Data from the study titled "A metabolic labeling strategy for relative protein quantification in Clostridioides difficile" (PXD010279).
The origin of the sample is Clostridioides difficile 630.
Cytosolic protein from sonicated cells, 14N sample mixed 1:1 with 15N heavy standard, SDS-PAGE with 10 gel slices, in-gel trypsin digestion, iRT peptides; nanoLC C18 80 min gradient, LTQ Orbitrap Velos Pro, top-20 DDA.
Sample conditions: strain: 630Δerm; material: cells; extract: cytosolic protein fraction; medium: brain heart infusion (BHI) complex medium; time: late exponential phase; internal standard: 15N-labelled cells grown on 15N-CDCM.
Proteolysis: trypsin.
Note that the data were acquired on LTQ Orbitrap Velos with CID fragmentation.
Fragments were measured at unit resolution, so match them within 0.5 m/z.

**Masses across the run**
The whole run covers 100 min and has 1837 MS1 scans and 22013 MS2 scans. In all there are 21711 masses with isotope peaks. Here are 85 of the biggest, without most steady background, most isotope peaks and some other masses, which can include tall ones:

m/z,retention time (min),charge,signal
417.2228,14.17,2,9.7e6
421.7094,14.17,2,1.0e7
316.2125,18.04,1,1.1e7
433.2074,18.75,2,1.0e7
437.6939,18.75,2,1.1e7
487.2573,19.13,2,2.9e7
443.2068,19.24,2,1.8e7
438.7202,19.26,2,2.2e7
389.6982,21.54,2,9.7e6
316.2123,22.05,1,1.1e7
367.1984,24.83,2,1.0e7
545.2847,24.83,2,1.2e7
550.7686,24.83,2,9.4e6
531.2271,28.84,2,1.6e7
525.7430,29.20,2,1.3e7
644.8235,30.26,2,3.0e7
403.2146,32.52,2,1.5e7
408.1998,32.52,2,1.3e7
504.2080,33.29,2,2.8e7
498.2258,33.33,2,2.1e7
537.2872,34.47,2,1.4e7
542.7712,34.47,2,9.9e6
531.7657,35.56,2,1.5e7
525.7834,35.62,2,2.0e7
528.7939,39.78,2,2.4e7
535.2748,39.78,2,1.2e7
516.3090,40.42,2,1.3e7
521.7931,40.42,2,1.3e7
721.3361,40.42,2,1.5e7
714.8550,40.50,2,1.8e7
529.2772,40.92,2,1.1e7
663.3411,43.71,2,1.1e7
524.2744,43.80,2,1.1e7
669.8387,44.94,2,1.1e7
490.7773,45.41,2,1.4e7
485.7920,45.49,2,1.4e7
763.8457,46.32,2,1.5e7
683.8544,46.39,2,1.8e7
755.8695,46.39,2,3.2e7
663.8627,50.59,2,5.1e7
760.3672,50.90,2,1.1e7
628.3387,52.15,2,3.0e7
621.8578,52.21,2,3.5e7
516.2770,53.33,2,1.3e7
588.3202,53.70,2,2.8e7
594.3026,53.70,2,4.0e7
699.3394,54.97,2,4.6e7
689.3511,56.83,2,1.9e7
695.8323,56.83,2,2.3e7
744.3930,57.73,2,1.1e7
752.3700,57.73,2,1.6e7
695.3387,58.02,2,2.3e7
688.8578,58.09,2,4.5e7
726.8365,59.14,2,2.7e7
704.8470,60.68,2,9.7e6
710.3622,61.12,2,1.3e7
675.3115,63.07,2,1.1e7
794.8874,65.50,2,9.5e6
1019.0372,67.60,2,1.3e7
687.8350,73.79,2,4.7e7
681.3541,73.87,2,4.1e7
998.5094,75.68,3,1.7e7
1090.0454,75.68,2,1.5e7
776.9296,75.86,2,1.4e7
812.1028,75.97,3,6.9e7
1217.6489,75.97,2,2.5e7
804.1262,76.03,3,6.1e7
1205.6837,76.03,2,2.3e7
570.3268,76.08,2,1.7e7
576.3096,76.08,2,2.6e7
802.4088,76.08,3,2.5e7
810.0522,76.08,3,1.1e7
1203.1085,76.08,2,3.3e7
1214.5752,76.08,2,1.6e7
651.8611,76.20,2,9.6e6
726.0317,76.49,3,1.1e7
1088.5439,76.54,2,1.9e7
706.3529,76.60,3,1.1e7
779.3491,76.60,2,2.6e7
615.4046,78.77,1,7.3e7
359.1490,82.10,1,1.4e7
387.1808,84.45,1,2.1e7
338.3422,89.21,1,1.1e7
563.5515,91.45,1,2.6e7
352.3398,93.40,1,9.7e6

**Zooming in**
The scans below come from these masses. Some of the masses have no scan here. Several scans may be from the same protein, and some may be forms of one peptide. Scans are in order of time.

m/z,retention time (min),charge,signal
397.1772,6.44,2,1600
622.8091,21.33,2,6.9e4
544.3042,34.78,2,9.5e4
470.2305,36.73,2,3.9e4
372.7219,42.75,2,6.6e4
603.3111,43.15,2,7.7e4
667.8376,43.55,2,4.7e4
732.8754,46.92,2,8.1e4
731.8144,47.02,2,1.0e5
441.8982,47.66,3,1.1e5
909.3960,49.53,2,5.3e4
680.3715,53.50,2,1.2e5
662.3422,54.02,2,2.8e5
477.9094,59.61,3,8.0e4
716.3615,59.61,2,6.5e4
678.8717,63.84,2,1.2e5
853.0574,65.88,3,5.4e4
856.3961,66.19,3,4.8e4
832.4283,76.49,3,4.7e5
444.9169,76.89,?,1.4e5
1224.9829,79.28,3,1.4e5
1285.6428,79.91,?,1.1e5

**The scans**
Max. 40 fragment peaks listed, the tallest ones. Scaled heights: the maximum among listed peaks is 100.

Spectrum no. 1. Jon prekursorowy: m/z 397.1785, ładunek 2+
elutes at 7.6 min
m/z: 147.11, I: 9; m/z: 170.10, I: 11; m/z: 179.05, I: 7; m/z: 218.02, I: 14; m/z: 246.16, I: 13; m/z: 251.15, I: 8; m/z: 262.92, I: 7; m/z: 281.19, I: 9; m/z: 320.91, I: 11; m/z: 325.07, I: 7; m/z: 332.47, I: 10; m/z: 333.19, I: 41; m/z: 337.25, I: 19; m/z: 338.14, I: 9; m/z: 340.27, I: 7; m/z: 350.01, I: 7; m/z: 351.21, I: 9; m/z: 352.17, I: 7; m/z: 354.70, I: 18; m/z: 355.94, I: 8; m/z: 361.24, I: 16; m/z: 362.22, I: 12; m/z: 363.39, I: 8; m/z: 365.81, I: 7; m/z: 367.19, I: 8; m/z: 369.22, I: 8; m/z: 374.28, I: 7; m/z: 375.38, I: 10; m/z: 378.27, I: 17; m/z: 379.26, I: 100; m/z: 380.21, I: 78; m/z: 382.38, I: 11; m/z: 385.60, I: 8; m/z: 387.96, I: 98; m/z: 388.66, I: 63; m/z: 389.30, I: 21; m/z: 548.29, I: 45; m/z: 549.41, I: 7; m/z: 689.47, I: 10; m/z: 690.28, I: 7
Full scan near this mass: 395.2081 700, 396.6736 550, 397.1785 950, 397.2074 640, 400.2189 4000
Call: NMNESAK (weak, 50%)
Protein: Toxin A (tcdA, P16154), if the peptide is right
Annotated peaks:
- y1+, 147.11
- y5+, 548.29
- y6++, 340.27
- b2+, 246.16
- y2+ or a2+, 218.02
- parent-H2O++, 387.96
- y5+ M+1, 549.41

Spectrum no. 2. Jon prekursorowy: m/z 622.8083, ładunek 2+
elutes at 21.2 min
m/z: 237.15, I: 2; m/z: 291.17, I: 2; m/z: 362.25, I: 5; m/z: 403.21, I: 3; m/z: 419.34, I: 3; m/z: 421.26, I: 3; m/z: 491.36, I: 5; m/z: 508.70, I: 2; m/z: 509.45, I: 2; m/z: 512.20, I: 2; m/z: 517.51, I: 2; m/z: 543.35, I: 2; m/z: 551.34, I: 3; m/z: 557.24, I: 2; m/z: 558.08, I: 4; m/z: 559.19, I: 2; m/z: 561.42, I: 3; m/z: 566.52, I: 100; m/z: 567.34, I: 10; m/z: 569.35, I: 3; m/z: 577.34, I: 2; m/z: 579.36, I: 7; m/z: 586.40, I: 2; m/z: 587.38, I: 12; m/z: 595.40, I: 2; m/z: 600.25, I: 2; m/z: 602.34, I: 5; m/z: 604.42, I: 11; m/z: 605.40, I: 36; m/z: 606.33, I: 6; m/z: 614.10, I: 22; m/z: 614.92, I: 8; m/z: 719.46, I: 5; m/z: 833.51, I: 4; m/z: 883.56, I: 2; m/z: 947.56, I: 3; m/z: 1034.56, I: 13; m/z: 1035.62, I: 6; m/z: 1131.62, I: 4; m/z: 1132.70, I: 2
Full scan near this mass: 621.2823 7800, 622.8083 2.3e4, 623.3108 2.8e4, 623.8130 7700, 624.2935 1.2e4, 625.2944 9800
Call: IPSNNVEEAGSK (very strong, 99%)
Protein: Toxin A (tcdA, P16154)
Annotated peaks:
- y3+, 291.17
- y4+, 362.25
- y5+, 491.36
- y7+, 719.46
- y8+, 833.51
- y9+, 947.56
- y10+, 1034.56
- y11+, 1131.62
- y11++, 566.52
- b8+, 883.56
- y6-H2O+, 602.34
- parent-H2O++, 614.10
- y10+ M+1, 1035.62
- y11+ M+1, 1132.70

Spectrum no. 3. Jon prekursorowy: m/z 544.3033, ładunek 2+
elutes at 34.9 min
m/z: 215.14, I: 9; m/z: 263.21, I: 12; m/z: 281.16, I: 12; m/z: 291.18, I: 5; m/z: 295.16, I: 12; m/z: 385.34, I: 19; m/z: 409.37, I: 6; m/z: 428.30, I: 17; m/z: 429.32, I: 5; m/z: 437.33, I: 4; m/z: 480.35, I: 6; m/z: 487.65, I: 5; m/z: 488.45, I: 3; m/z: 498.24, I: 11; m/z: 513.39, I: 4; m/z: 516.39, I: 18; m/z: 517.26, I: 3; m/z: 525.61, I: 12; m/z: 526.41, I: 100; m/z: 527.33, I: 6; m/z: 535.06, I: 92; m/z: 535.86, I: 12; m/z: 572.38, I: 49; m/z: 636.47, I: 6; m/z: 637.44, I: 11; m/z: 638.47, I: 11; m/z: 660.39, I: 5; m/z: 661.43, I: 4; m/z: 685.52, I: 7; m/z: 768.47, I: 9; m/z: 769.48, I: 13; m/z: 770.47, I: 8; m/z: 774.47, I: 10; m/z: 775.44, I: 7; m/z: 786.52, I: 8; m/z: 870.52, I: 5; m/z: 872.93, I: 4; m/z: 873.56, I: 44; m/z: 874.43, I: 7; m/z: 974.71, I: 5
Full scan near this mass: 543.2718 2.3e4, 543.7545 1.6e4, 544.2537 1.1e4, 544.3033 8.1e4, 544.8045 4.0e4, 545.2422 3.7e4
Call: ITSTLPDVNK (very strong, 99%)
Protein: Toxin A (tcdA, P16154)
Annotated peaks:
- y5+, 572.38
- y6+, 685.52
- y7+, 786.52
- y8+, 873.56
- y8++, 437.33
- y9+, 974.71
- b2+, 215.14
- b5+, 516.39
- y7-H2O+, 768.47
- y7-NH3+, 769.48
- y8-H2O++, 428.30
- b4-H2O+, 385.34
- parent-H2O++, 535.06
- b5+ M+1, 517.26
- y7-NH3+ M+1, 770.47
- y8+ M+1, 874.43

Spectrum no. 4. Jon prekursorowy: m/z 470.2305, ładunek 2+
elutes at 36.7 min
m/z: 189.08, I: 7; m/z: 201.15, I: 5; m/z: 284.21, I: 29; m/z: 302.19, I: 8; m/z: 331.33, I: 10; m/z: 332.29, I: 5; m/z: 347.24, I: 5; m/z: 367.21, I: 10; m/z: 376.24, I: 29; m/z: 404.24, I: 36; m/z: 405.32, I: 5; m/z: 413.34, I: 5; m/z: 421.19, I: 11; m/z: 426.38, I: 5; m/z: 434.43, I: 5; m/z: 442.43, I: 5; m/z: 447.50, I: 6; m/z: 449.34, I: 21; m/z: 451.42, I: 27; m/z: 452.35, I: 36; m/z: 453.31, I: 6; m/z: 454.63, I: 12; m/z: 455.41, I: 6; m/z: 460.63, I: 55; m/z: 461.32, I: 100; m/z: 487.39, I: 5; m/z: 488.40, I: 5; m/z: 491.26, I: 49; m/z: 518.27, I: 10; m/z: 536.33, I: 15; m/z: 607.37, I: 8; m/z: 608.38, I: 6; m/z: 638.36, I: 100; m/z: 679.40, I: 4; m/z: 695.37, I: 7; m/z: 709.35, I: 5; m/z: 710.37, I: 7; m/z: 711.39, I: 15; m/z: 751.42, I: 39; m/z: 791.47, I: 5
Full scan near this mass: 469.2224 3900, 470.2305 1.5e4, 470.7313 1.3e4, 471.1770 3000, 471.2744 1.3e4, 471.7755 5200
Call: STIFSGN[Deamidated]GR (strong, 90%)
Protein: Toxin A (tcdA, P16154)
Annotated peaks:
- y3+, 347.24
- y4+, 404.24
- y5+, 491.26
- y6+, 638.36
- y7+, 751.42
- y7++, 376.24
- b2+, 189.08
- b3+, 302.19
- b4+, 449.34
- b5+, 536.33
- y7-H2O++, 367.21
- b3-H2O+, 284.21
- b5-H2O+, 518.27
- parent-H2O++, 461.32
- y4+ M+1, 405.32

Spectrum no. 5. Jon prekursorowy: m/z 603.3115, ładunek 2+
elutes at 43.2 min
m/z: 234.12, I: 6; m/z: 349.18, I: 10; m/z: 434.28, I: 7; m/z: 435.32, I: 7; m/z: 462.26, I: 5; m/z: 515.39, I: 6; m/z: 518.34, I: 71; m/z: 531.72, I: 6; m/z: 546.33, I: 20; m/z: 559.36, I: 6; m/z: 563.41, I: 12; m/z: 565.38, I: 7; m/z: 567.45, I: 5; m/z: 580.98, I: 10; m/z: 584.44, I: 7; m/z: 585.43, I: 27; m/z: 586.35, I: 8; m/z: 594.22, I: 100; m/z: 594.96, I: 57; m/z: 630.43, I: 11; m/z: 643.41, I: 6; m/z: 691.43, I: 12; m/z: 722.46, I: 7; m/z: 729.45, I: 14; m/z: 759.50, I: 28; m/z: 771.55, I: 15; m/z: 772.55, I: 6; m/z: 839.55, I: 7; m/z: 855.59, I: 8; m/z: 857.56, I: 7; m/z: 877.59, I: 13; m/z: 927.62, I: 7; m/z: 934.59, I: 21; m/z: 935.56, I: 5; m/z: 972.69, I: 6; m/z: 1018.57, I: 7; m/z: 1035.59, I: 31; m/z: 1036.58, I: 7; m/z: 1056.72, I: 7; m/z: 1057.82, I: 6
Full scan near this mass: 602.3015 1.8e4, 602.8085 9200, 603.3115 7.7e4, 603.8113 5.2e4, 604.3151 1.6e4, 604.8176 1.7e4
Call: AVTGWQTIDSK (very strong, 99%)
Protein: a variant or close relative of Toxin A (tcdA, P16154)
Annotated peaks:
- y2+, 234.12
- y3+, 349.18
- y4+, 462.26
- y5+, 563.41
- y6+, 691.43
- y7+, 877.59
- y8+, 934.59
- y9+, 1035.59
- y9++, 518.34
- b5+, 515.39
- b6+, 643.41
- b8+, 857.56
- b9+, 972.69
- y5-NH3+, 546.33
- y9-NH3+, 1018.57
- b8-H2O+, 839.55
- parent-H2O++, 594.22
- y8+ M+1, 935.56
- y9+ M+1, 1036.58

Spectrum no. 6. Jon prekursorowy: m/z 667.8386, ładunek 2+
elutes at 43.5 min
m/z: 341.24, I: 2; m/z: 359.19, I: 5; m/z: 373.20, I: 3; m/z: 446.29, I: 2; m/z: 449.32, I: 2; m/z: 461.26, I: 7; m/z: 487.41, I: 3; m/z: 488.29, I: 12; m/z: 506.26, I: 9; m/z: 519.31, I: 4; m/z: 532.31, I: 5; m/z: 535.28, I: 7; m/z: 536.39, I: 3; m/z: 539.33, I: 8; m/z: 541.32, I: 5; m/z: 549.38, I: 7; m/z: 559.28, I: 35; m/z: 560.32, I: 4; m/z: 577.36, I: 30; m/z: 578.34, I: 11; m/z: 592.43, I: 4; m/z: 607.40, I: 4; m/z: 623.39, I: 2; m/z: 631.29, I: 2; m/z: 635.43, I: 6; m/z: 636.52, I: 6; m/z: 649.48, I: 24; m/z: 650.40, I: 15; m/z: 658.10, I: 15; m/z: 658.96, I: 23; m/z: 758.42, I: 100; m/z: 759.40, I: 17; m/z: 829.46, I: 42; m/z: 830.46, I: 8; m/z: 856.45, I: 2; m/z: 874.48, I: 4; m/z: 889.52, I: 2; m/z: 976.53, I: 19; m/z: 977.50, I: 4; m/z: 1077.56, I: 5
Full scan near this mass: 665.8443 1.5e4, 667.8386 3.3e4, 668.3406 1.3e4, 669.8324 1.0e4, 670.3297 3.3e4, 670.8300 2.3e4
Call: SGLTFAPEAGTQR (very strong, 99%)
Protein: Radical SAM-superfamily protein (CD630_11580, Q18B18)
Annotated peaks:
- y4+, 461.26
- y5+, 532.31
- y7+, 758.42
- y8+, 829.46
- y9+, 976.53
- y10+, 1077.56
- y10++, 539.33
- b4+, 359.19
- b5+, 506.26
- b6+, 577.36
- b9+, 874.48
- b4-H2O+, 341.24
- b5-H2O+, 488.29
- b6-H2O+, 559.28
- b9-H2O+, 856.45
- a6+, 549.38
- parent-H2O++, 658.96
- b6+ M+1, 578.34
- y7+ M+1, 759.40
- y8+ M+1, 830.46
- y9+ M+1, 977.50

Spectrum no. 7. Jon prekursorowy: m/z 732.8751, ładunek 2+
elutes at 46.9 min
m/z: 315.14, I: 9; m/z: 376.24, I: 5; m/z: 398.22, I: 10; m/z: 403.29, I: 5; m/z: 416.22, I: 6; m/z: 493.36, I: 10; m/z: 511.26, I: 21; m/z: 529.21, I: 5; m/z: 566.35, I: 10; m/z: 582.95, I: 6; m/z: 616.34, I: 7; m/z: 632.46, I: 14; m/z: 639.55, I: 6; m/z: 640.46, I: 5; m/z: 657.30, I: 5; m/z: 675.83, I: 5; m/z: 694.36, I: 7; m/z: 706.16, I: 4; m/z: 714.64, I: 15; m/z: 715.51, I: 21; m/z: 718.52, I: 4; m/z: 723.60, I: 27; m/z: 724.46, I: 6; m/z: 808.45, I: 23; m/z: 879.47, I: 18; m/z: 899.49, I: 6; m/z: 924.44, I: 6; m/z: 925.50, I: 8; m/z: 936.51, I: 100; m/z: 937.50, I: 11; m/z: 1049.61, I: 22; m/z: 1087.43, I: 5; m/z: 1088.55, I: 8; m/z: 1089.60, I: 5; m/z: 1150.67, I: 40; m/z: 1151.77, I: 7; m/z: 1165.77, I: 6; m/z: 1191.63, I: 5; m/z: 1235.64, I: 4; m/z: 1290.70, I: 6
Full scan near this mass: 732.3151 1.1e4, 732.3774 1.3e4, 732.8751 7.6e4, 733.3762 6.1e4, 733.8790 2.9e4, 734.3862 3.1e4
Call: NSITIGANQYEVR (very strong, 99%)
Protein: Toxin A (tcdA, P16154)
Annotated peaks:
- y3+, 403.29
- y4+, 566.35
- y5+, 694.36
- y6+, 808.45
- y7+, 879.47
- y8+, 936.51
- y9+, 1049.61
- y10+, 1150.67
- y11++, 632.46
- y12++, 675.83
- b3+, 315.14
- b4+, 416.22
- b5+, 529.21
- b7+, 657.30
- b9+, 899.49
- b11+, 1191.63
- b12+, 1290.70
- b4-H2O+, 398.22
- b5-H2O+, 511.26
- y8+ M+1, 937.50
- y10+ M+1, 1151.77

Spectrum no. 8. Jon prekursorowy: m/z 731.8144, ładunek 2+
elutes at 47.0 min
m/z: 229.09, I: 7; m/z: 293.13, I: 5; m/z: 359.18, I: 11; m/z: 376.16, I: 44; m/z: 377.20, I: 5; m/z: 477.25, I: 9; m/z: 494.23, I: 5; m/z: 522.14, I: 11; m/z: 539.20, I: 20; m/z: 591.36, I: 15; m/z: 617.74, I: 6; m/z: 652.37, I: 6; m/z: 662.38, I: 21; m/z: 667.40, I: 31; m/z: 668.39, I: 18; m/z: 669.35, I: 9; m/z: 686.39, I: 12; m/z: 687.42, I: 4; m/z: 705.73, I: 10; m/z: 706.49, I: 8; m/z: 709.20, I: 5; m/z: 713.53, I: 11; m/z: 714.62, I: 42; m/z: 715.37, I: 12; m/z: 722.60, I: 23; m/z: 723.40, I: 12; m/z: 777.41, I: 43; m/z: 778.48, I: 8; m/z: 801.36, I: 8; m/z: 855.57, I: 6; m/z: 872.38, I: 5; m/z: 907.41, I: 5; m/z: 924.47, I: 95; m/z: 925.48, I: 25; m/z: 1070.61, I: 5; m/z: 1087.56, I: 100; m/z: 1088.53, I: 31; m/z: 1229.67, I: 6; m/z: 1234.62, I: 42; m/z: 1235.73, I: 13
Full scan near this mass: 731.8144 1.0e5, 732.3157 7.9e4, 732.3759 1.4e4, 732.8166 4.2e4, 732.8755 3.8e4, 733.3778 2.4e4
Call: NNFYFDANNESK (very strong, 99%)
Protein: Toxin A (tcdA, P16154)
Annotated peaks:
- y4+, 477.25
- y5+, 591.36
- y6+, 662.38
- y7+, 777.41
- y8+, 924.47
- y9+, 1087.56
- y10+, 1234.62
- y10++, 617.74
- b2+, 229.09
- b3+, 376.16
- b4+, 539.20
- b5+, 686.39
- b6+, 801.36
- b7+, 872.38
- b10+, 1229.67
- y8-NH3+, 907.41
- y9-NH3+, 1070.61
- b3-NH3+, 359.18
- b4-NH3+, 522.14
- b3+ M+1, 377.20
- b5+ M+1, 687.42
- y7+ M+1, 778.48
- y8+ M+1, 925.48
- y9+ M+1, 1088.53
- y10+ M+1, 1235.73

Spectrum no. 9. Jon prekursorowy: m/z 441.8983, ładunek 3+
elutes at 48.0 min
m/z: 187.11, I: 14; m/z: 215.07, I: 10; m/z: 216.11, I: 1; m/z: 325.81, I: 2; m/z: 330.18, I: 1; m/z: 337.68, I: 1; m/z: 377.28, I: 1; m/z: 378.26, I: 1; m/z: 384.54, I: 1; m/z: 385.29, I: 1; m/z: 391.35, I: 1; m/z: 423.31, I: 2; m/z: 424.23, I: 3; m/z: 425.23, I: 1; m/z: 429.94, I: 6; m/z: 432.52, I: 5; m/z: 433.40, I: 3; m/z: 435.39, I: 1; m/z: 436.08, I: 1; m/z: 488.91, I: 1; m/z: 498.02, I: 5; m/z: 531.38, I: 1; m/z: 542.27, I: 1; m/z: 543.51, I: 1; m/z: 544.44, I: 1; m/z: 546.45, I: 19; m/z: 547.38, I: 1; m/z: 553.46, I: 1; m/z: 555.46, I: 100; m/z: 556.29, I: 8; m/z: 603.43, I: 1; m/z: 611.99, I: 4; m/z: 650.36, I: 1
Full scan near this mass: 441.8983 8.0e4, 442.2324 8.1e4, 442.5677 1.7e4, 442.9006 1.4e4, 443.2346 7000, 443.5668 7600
Call: TILTNLDEYNK (strong, 90%)
Protein: Toxin A (tcdA, P16154)
Annotated peaks:
- y3+, 424.23
- y9++, 555.46
- y10++, 611.99
- b2+, 215.07
- y5-H2O++, 325.81
- y9-H2O++, 546.45
- a2+, 187.11
- y3+ M+1, 425.23

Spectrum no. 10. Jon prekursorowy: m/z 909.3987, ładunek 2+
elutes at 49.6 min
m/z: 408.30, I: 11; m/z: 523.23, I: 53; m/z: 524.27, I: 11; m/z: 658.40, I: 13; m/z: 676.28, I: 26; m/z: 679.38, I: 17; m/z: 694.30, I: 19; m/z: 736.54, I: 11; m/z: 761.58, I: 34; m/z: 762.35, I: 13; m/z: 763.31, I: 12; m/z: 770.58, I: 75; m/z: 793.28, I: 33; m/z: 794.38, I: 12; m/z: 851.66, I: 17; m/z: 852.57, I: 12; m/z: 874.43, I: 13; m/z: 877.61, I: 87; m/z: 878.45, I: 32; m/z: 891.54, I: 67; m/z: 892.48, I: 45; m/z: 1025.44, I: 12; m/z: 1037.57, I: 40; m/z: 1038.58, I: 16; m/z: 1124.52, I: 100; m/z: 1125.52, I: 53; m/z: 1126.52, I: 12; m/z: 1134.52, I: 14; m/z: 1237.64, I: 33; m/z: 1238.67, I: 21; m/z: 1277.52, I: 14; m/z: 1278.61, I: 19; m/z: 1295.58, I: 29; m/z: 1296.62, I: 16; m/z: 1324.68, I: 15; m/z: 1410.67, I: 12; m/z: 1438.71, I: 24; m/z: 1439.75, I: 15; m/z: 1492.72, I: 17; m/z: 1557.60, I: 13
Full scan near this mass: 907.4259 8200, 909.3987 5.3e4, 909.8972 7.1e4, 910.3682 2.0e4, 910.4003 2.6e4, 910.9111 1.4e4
Call: DYTGGSLSEDNGVDFNK (very strong, 99%)
Protein: Toxin A (tcdA, P16154)
Annotated peaks:
- y3+, 408.30
- y4+, 523.23
- y6+, 679.38
- y7+, 793.28
- y9+, 1037.57
- y10+, 1124.52
- y11+, 1237.64
- y12+, 1324.68
- y14+, 1438.71
- y15++, 770.58
- b7+, 694.30
- b10+, 1025.44
- b13+, 1295.58
- b14+, 1410.67
- b15+, 1557.60
- y15-H2O++, 761.58
- b7-H2O+, 676.28
- b13-H2O+, 1277.52
- b13-NH3+, 1278.61
- y4+ M+1, 524.27
- y7+ M+1, 794.38
- y9+ M+1, 1038.58
- y10+ M+1, 1125.52
- y11+ M+1, 1238.67
- b13+ M+1, 1296.62
- y14+ M+1, 1439.75

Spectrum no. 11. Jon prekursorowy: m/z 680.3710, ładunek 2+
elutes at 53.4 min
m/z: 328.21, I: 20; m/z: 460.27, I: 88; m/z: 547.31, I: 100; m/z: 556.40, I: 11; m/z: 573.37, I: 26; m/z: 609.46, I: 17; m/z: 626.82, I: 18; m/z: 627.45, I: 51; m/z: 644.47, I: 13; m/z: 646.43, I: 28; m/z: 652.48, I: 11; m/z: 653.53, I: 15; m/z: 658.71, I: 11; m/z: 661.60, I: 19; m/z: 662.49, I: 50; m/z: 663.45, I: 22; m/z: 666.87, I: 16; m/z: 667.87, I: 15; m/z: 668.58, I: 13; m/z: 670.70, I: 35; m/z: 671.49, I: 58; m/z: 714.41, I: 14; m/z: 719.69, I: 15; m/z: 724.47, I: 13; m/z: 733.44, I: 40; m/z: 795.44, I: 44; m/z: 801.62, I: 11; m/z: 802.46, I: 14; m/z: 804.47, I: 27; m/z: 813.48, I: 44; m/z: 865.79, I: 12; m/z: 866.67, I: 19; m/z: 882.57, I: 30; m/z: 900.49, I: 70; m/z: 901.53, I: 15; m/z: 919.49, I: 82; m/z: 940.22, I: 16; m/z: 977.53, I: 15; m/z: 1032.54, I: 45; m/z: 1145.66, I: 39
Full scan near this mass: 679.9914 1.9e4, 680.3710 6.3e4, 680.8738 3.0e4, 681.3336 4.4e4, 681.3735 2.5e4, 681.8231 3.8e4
Call: TLLLDASVSPDTK (very strong, 99%)
Protein: Toxin A (tcdA, P16154)
Annotated peaks:
- y4+, 460.27
- y5+, 547.31
- y6+, 646.43
- y7+, 733.44
- y8+, 804.47
- y9+, 919.49
- y10+, 1032.54
- y11+, 1145.66
- y11++, 573.37
- b3+, 328.21
- b5+, 556.40
- b6+, 627.45
- b7+, 714.41
- b8+, 813.48
- b9+, 900.49
- b6-H2O+, 609.46
- b9-H2O+, 882.57
- parent-H2O++, 671.49
- b9+ M+1, 901.53

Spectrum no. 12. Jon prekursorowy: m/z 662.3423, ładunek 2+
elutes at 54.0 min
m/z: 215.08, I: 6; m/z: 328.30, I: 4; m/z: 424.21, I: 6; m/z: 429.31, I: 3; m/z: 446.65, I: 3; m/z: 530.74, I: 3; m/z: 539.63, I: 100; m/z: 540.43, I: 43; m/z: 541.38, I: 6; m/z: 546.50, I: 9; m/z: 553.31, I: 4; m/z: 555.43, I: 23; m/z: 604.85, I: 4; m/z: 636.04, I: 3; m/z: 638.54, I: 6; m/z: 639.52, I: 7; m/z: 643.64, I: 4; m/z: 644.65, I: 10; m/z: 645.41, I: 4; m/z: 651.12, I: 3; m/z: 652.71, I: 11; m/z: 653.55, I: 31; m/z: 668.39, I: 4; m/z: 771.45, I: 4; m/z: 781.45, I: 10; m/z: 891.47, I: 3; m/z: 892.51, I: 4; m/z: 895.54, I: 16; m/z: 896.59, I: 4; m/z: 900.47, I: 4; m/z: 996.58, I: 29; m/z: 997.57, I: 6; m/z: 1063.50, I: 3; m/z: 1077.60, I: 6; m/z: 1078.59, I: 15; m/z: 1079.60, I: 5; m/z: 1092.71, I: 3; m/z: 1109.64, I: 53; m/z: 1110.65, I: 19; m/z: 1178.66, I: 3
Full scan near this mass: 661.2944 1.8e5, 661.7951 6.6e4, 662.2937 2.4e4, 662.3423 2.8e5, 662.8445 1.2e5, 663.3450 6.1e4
Same neutral mass as scan 9, in a different charge state, but 6 min later. Shared peaks include scan 9's b2+, y3+ and y9++.
Call: TILTNLDEYNK (very strong, 99%)
Protein: Toxin A (tcdA, P16154)
Annotated peaks:
- y3+, 424.21
- y4+, 553.31
- y5+, 668.39
- y6+, 781.45
- y7+, 895.54
- y8+, 996.58
- y9+, 1109.64
- y9++, 555.43
- b2+, 215.08
- b3+, 328.30
- b4+, 429.31
- b7+, 771.45
- b8+, 900.47
- b9+, 1063.50
- y9-NH3+, 1092.71
- y9-H2O++, 546.50
- b6-H2O+, 638.54
- b6-NH3+, 639.52
- parent-H2O++, 653.55
- y7+ M+1, 896.59
- y8+ M+1, 997.57
- y9+ M+1, 1110.65

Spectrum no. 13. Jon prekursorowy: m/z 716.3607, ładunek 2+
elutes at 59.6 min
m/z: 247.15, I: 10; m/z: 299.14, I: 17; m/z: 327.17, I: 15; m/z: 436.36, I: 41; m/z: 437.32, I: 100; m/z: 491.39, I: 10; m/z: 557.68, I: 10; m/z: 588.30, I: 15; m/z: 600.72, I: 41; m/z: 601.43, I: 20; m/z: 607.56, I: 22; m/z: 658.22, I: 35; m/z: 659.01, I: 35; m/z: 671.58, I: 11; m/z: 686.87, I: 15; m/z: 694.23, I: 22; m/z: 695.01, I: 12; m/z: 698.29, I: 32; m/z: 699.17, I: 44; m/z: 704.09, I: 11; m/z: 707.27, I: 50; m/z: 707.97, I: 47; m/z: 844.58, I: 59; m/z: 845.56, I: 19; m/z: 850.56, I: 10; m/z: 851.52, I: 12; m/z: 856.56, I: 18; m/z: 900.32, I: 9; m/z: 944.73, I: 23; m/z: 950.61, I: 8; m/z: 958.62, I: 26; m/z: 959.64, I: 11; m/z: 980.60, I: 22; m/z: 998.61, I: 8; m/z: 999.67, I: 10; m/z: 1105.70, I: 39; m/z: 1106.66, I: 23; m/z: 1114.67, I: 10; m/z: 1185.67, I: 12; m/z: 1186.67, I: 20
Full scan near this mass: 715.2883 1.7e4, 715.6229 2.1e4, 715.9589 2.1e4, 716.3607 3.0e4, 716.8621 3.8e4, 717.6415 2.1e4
Call: YYFNPDTAIISK (strong, 90%)
Protein: Toxin A (tcdA, P16154)
Annotated peaks:
- y8+, 844.58
- y9+, 958.62
- y10+, 1105.70
- b2+, 327.17
- b4+, 588.30
- a2+, 299.14
- parent-H2O++, 707.27
- y8+ M+1, 845.56
- y9+ M+1, 959.64
- y10+ M+1, 1106.66

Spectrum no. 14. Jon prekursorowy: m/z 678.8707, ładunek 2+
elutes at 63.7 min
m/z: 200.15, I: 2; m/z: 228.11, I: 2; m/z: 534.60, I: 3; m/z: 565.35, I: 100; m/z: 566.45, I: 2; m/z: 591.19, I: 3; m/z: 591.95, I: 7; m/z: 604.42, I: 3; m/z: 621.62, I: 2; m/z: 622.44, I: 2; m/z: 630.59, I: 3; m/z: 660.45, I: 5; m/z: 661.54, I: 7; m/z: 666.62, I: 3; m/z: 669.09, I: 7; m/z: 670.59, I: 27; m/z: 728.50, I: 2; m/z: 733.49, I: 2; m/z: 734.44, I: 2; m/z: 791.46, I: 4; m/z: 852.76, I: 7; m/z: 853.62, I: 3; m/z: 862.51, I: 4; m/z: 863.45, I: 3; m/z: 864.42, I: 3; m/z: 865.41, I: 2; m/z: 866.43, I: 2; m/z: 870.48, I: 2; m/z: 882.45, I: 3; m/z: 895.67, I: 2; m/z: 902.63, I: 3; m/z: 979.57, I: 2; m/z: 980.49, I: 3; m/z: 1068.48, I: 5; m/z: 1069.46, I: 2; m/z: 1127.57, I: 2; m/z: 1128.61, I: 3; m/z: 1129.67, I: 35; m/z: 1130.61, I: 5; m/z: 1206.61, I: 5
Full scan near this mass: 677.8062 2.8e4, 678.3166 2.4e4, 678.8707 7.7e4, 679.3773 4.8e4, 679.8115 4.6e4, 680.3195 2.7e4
Call: NIPGLASISEDIK (very strong, 99%)
Protein: Toxin A (tcdA, P16154)
Annotated peaks:
- y7+, 791.46
- y8+, 862.51
- y11+, 1129.67
- y11++, 565.35
- b2+, 228.11
- a2+, 200.15
- y8+ M+1, 863.45
- y11+ M+1, 1130.61

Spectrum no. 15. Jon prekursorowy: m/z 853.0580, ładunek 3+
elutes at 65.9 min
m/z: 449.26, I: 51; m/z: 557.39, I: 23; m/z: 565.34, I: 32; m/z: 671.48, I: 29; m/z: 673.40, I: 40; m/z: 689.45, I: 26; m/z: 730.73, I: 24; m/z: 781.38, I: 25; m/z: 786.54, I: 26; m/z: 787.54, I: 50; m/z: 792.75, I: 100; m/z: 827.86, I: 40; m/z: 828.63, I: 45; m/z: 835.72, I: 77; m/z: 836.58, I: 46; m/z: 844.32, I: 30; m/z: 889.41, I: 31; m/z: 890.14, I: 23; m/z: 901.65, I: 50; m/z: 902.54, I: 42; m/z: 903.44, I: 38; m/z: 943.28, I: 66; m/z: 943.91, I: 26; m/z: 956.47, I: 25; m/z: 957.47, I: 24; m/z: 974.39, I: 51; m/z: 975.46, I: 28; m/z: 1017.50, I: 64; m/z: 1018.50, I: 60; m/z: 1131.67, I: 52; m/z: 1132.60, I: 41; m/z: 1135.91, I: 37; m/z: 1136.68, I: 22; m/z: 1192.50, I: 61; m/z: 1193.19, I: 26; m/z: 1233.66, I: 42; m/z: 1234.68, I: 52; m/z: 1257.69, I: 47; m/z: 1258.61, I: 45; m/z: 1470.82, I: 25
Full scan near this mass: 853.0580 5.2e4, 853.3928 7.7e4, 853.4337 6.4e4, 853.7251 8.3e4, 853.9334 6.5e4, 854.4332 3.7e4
Call: GSDGFEYFAPANTDANNIEGQAIR (weak, 60%)
Protein: a variant or close relative of Toxin A (tcdA, P16154), if the peptide is right
Annotated peaks:
- y6+, 673.40
- y7+, 786.54
- y15++, 792.75
- y16++, 827.86
- y17++, 901.65
- b9+, 974.39
- b18++, 943.28
- b22++, 1135.91
- b23++, 1192.50
- b9-H2O+, 956.47
- b9+ M+1, 975.46

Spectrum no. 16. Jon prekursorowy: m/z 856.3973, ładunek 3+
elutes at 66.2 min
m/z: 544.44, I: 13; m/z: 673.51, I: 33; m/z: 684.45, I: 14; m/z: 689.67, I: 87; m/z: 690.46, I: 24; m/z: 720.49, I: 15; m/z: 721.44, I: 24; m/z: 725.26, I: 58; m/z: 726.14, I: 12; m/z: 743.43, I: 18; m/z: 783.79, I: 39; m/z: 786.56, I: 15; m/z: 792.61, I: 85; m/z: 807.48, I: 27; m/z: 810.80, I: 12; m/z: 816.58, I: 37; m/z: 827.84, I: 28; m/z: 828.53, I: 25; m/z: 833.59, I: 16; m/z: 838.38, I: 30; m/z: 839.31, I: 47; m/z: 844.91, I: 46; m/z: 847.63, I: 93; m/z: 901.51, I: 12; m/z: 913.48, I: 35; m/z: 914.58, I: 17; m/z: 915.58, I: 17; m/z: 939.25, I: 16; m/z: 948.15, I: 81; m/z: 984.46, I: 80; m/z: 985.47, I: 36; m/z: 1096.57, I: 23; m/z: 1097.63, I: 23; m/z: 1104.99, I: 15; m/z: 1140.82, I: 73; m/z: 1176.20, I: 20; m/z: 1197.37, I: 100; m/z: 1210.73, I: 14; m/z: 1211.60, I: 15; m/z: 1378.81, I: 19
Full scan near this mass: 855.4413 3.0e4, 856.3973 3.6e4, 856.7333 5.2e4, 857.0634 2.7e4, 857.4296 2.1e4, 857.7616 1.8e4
Call: GPDGFEYFAPANTDANNIEGQAIR (strong, 90%)
Protein: Toxin A (tcdA, P16154)
Annotated peaks:
- y5+, 544.44
- y6+, 673.51
- y7+, 786.56
- y15++, 792.61
- y16++, 827.84
- y17++, 901.51
- b8+, 913.48
- b9+, 984.46
- b13++, 684.45
- b18++, 948.15
- b21++, 1104.99
- b22++, 1140.82
- b23++, 1197.37
- b18-H2O++, 939.25
- b8+ M+1, 914.58
- b9+ M+1, 985.47

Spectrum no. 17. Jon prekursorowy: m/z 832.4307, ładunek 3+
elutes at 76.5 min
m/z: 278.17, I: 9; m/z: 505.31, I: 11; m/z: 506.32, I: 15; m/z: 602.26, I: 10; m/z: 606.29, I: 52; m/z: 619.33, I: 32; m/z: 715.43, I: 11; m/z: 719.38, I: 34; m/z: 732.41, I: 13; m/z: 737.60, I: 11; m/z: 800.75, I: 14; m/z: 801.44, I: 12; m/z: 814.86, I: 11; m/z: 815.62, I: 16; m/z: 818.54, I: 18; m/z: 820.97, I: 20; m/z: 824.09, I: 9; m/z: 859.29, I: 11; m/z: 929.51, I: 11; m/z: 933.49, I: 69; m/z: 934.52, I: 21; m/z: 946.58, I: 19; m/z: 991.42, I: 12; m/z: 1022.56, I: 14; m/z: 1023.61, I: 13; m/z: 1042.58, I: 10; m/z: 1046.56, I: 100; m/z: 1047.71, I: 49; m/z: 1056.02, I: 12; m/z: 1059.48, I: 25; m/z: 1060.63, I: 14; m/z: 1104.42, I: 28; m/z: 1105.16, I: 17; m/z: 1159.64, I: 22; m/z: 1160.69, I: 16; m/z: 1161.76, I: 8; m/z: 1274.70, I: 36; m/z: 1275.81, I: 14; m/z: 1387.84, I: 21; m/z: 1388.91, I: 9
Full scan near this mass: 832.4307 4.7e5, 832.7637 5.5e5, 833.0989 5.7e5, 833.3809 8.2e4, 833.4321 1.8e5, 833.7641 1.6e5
Call: ANSLFTEQELLNIYSQELLNR (weak, 60%)
Protein: Toxin A (tcdA, P16154), if the peptide is right
Annotated peaks:
- y7+, 859.29
- y8+, 1022.56
- y17++, 1056.02
- b13++, 737.60
- b17++, 991.42
- b19++, 1104.42
- y17-H2O++, 1046.56
- a5+, 505.31
- a6+, 606.29

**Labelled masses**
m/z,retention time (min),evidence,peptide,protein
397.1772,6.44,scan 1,NMNESAK (uncertain),"tcdA, if the peptide is right"
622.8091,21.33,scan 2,IPSNNVEEAGSK,tcdA
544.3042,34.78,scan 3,ITSTLPDVNK,tcdA
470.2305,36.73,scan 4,STIFSGN[Deamidated]GR,tcdA
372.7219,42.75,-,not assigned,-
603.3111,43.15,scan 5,AVTGWQTIDSK,a variant or close relative of tcdA
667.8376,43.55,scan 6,SGLTFAPEAGTQR,Radical SAM-superfamily protein (Q18B18)
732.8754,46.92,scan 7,NSITIGANQYEVR,tcdA
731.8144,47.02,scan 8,NNFYFDANNESK,tcdA
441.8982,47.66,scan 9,TILTNLDEYNK,tcdA
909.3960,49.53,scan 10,DYTGGSLSEDNGVDFNK,tcdA
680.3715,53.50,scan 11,TLLLDASVSPDTK,tcdA
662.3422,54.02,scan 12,TILTNLDEYNK,tcdA
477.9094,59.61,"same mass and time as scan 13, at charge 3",YYFNPDTAIISK,tcdA
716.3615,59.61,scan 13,YYFNPDTAIISK,tcdA
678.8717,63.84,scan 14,NIPGLASISEDIK,tcdA
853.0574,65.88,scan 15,GSDGFEYFAPANTDANNIEGQAIR (uncertain),"a variant or close relative of tcdA, if the peptide is right"
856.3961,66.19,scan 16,GPDGFEYFAPANTDANNIEGQAIR,tcdA
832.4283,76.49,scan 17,ANSLFTEQELLNIYSQELLNR (uncertain),"tcdA, if the peptide is right"
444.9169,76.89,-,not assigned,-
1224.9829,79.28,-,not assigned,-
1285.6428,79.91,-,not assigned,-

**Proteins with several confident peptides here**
- Scans 2, 3, 4, 5, 7, 8, 9, 10, 11, 12, 13, 14 and 16: 12 peptides of Toxin A (tcdA, P16154) or of its close relatives. Scans 1, 15 and 17 may belong here too.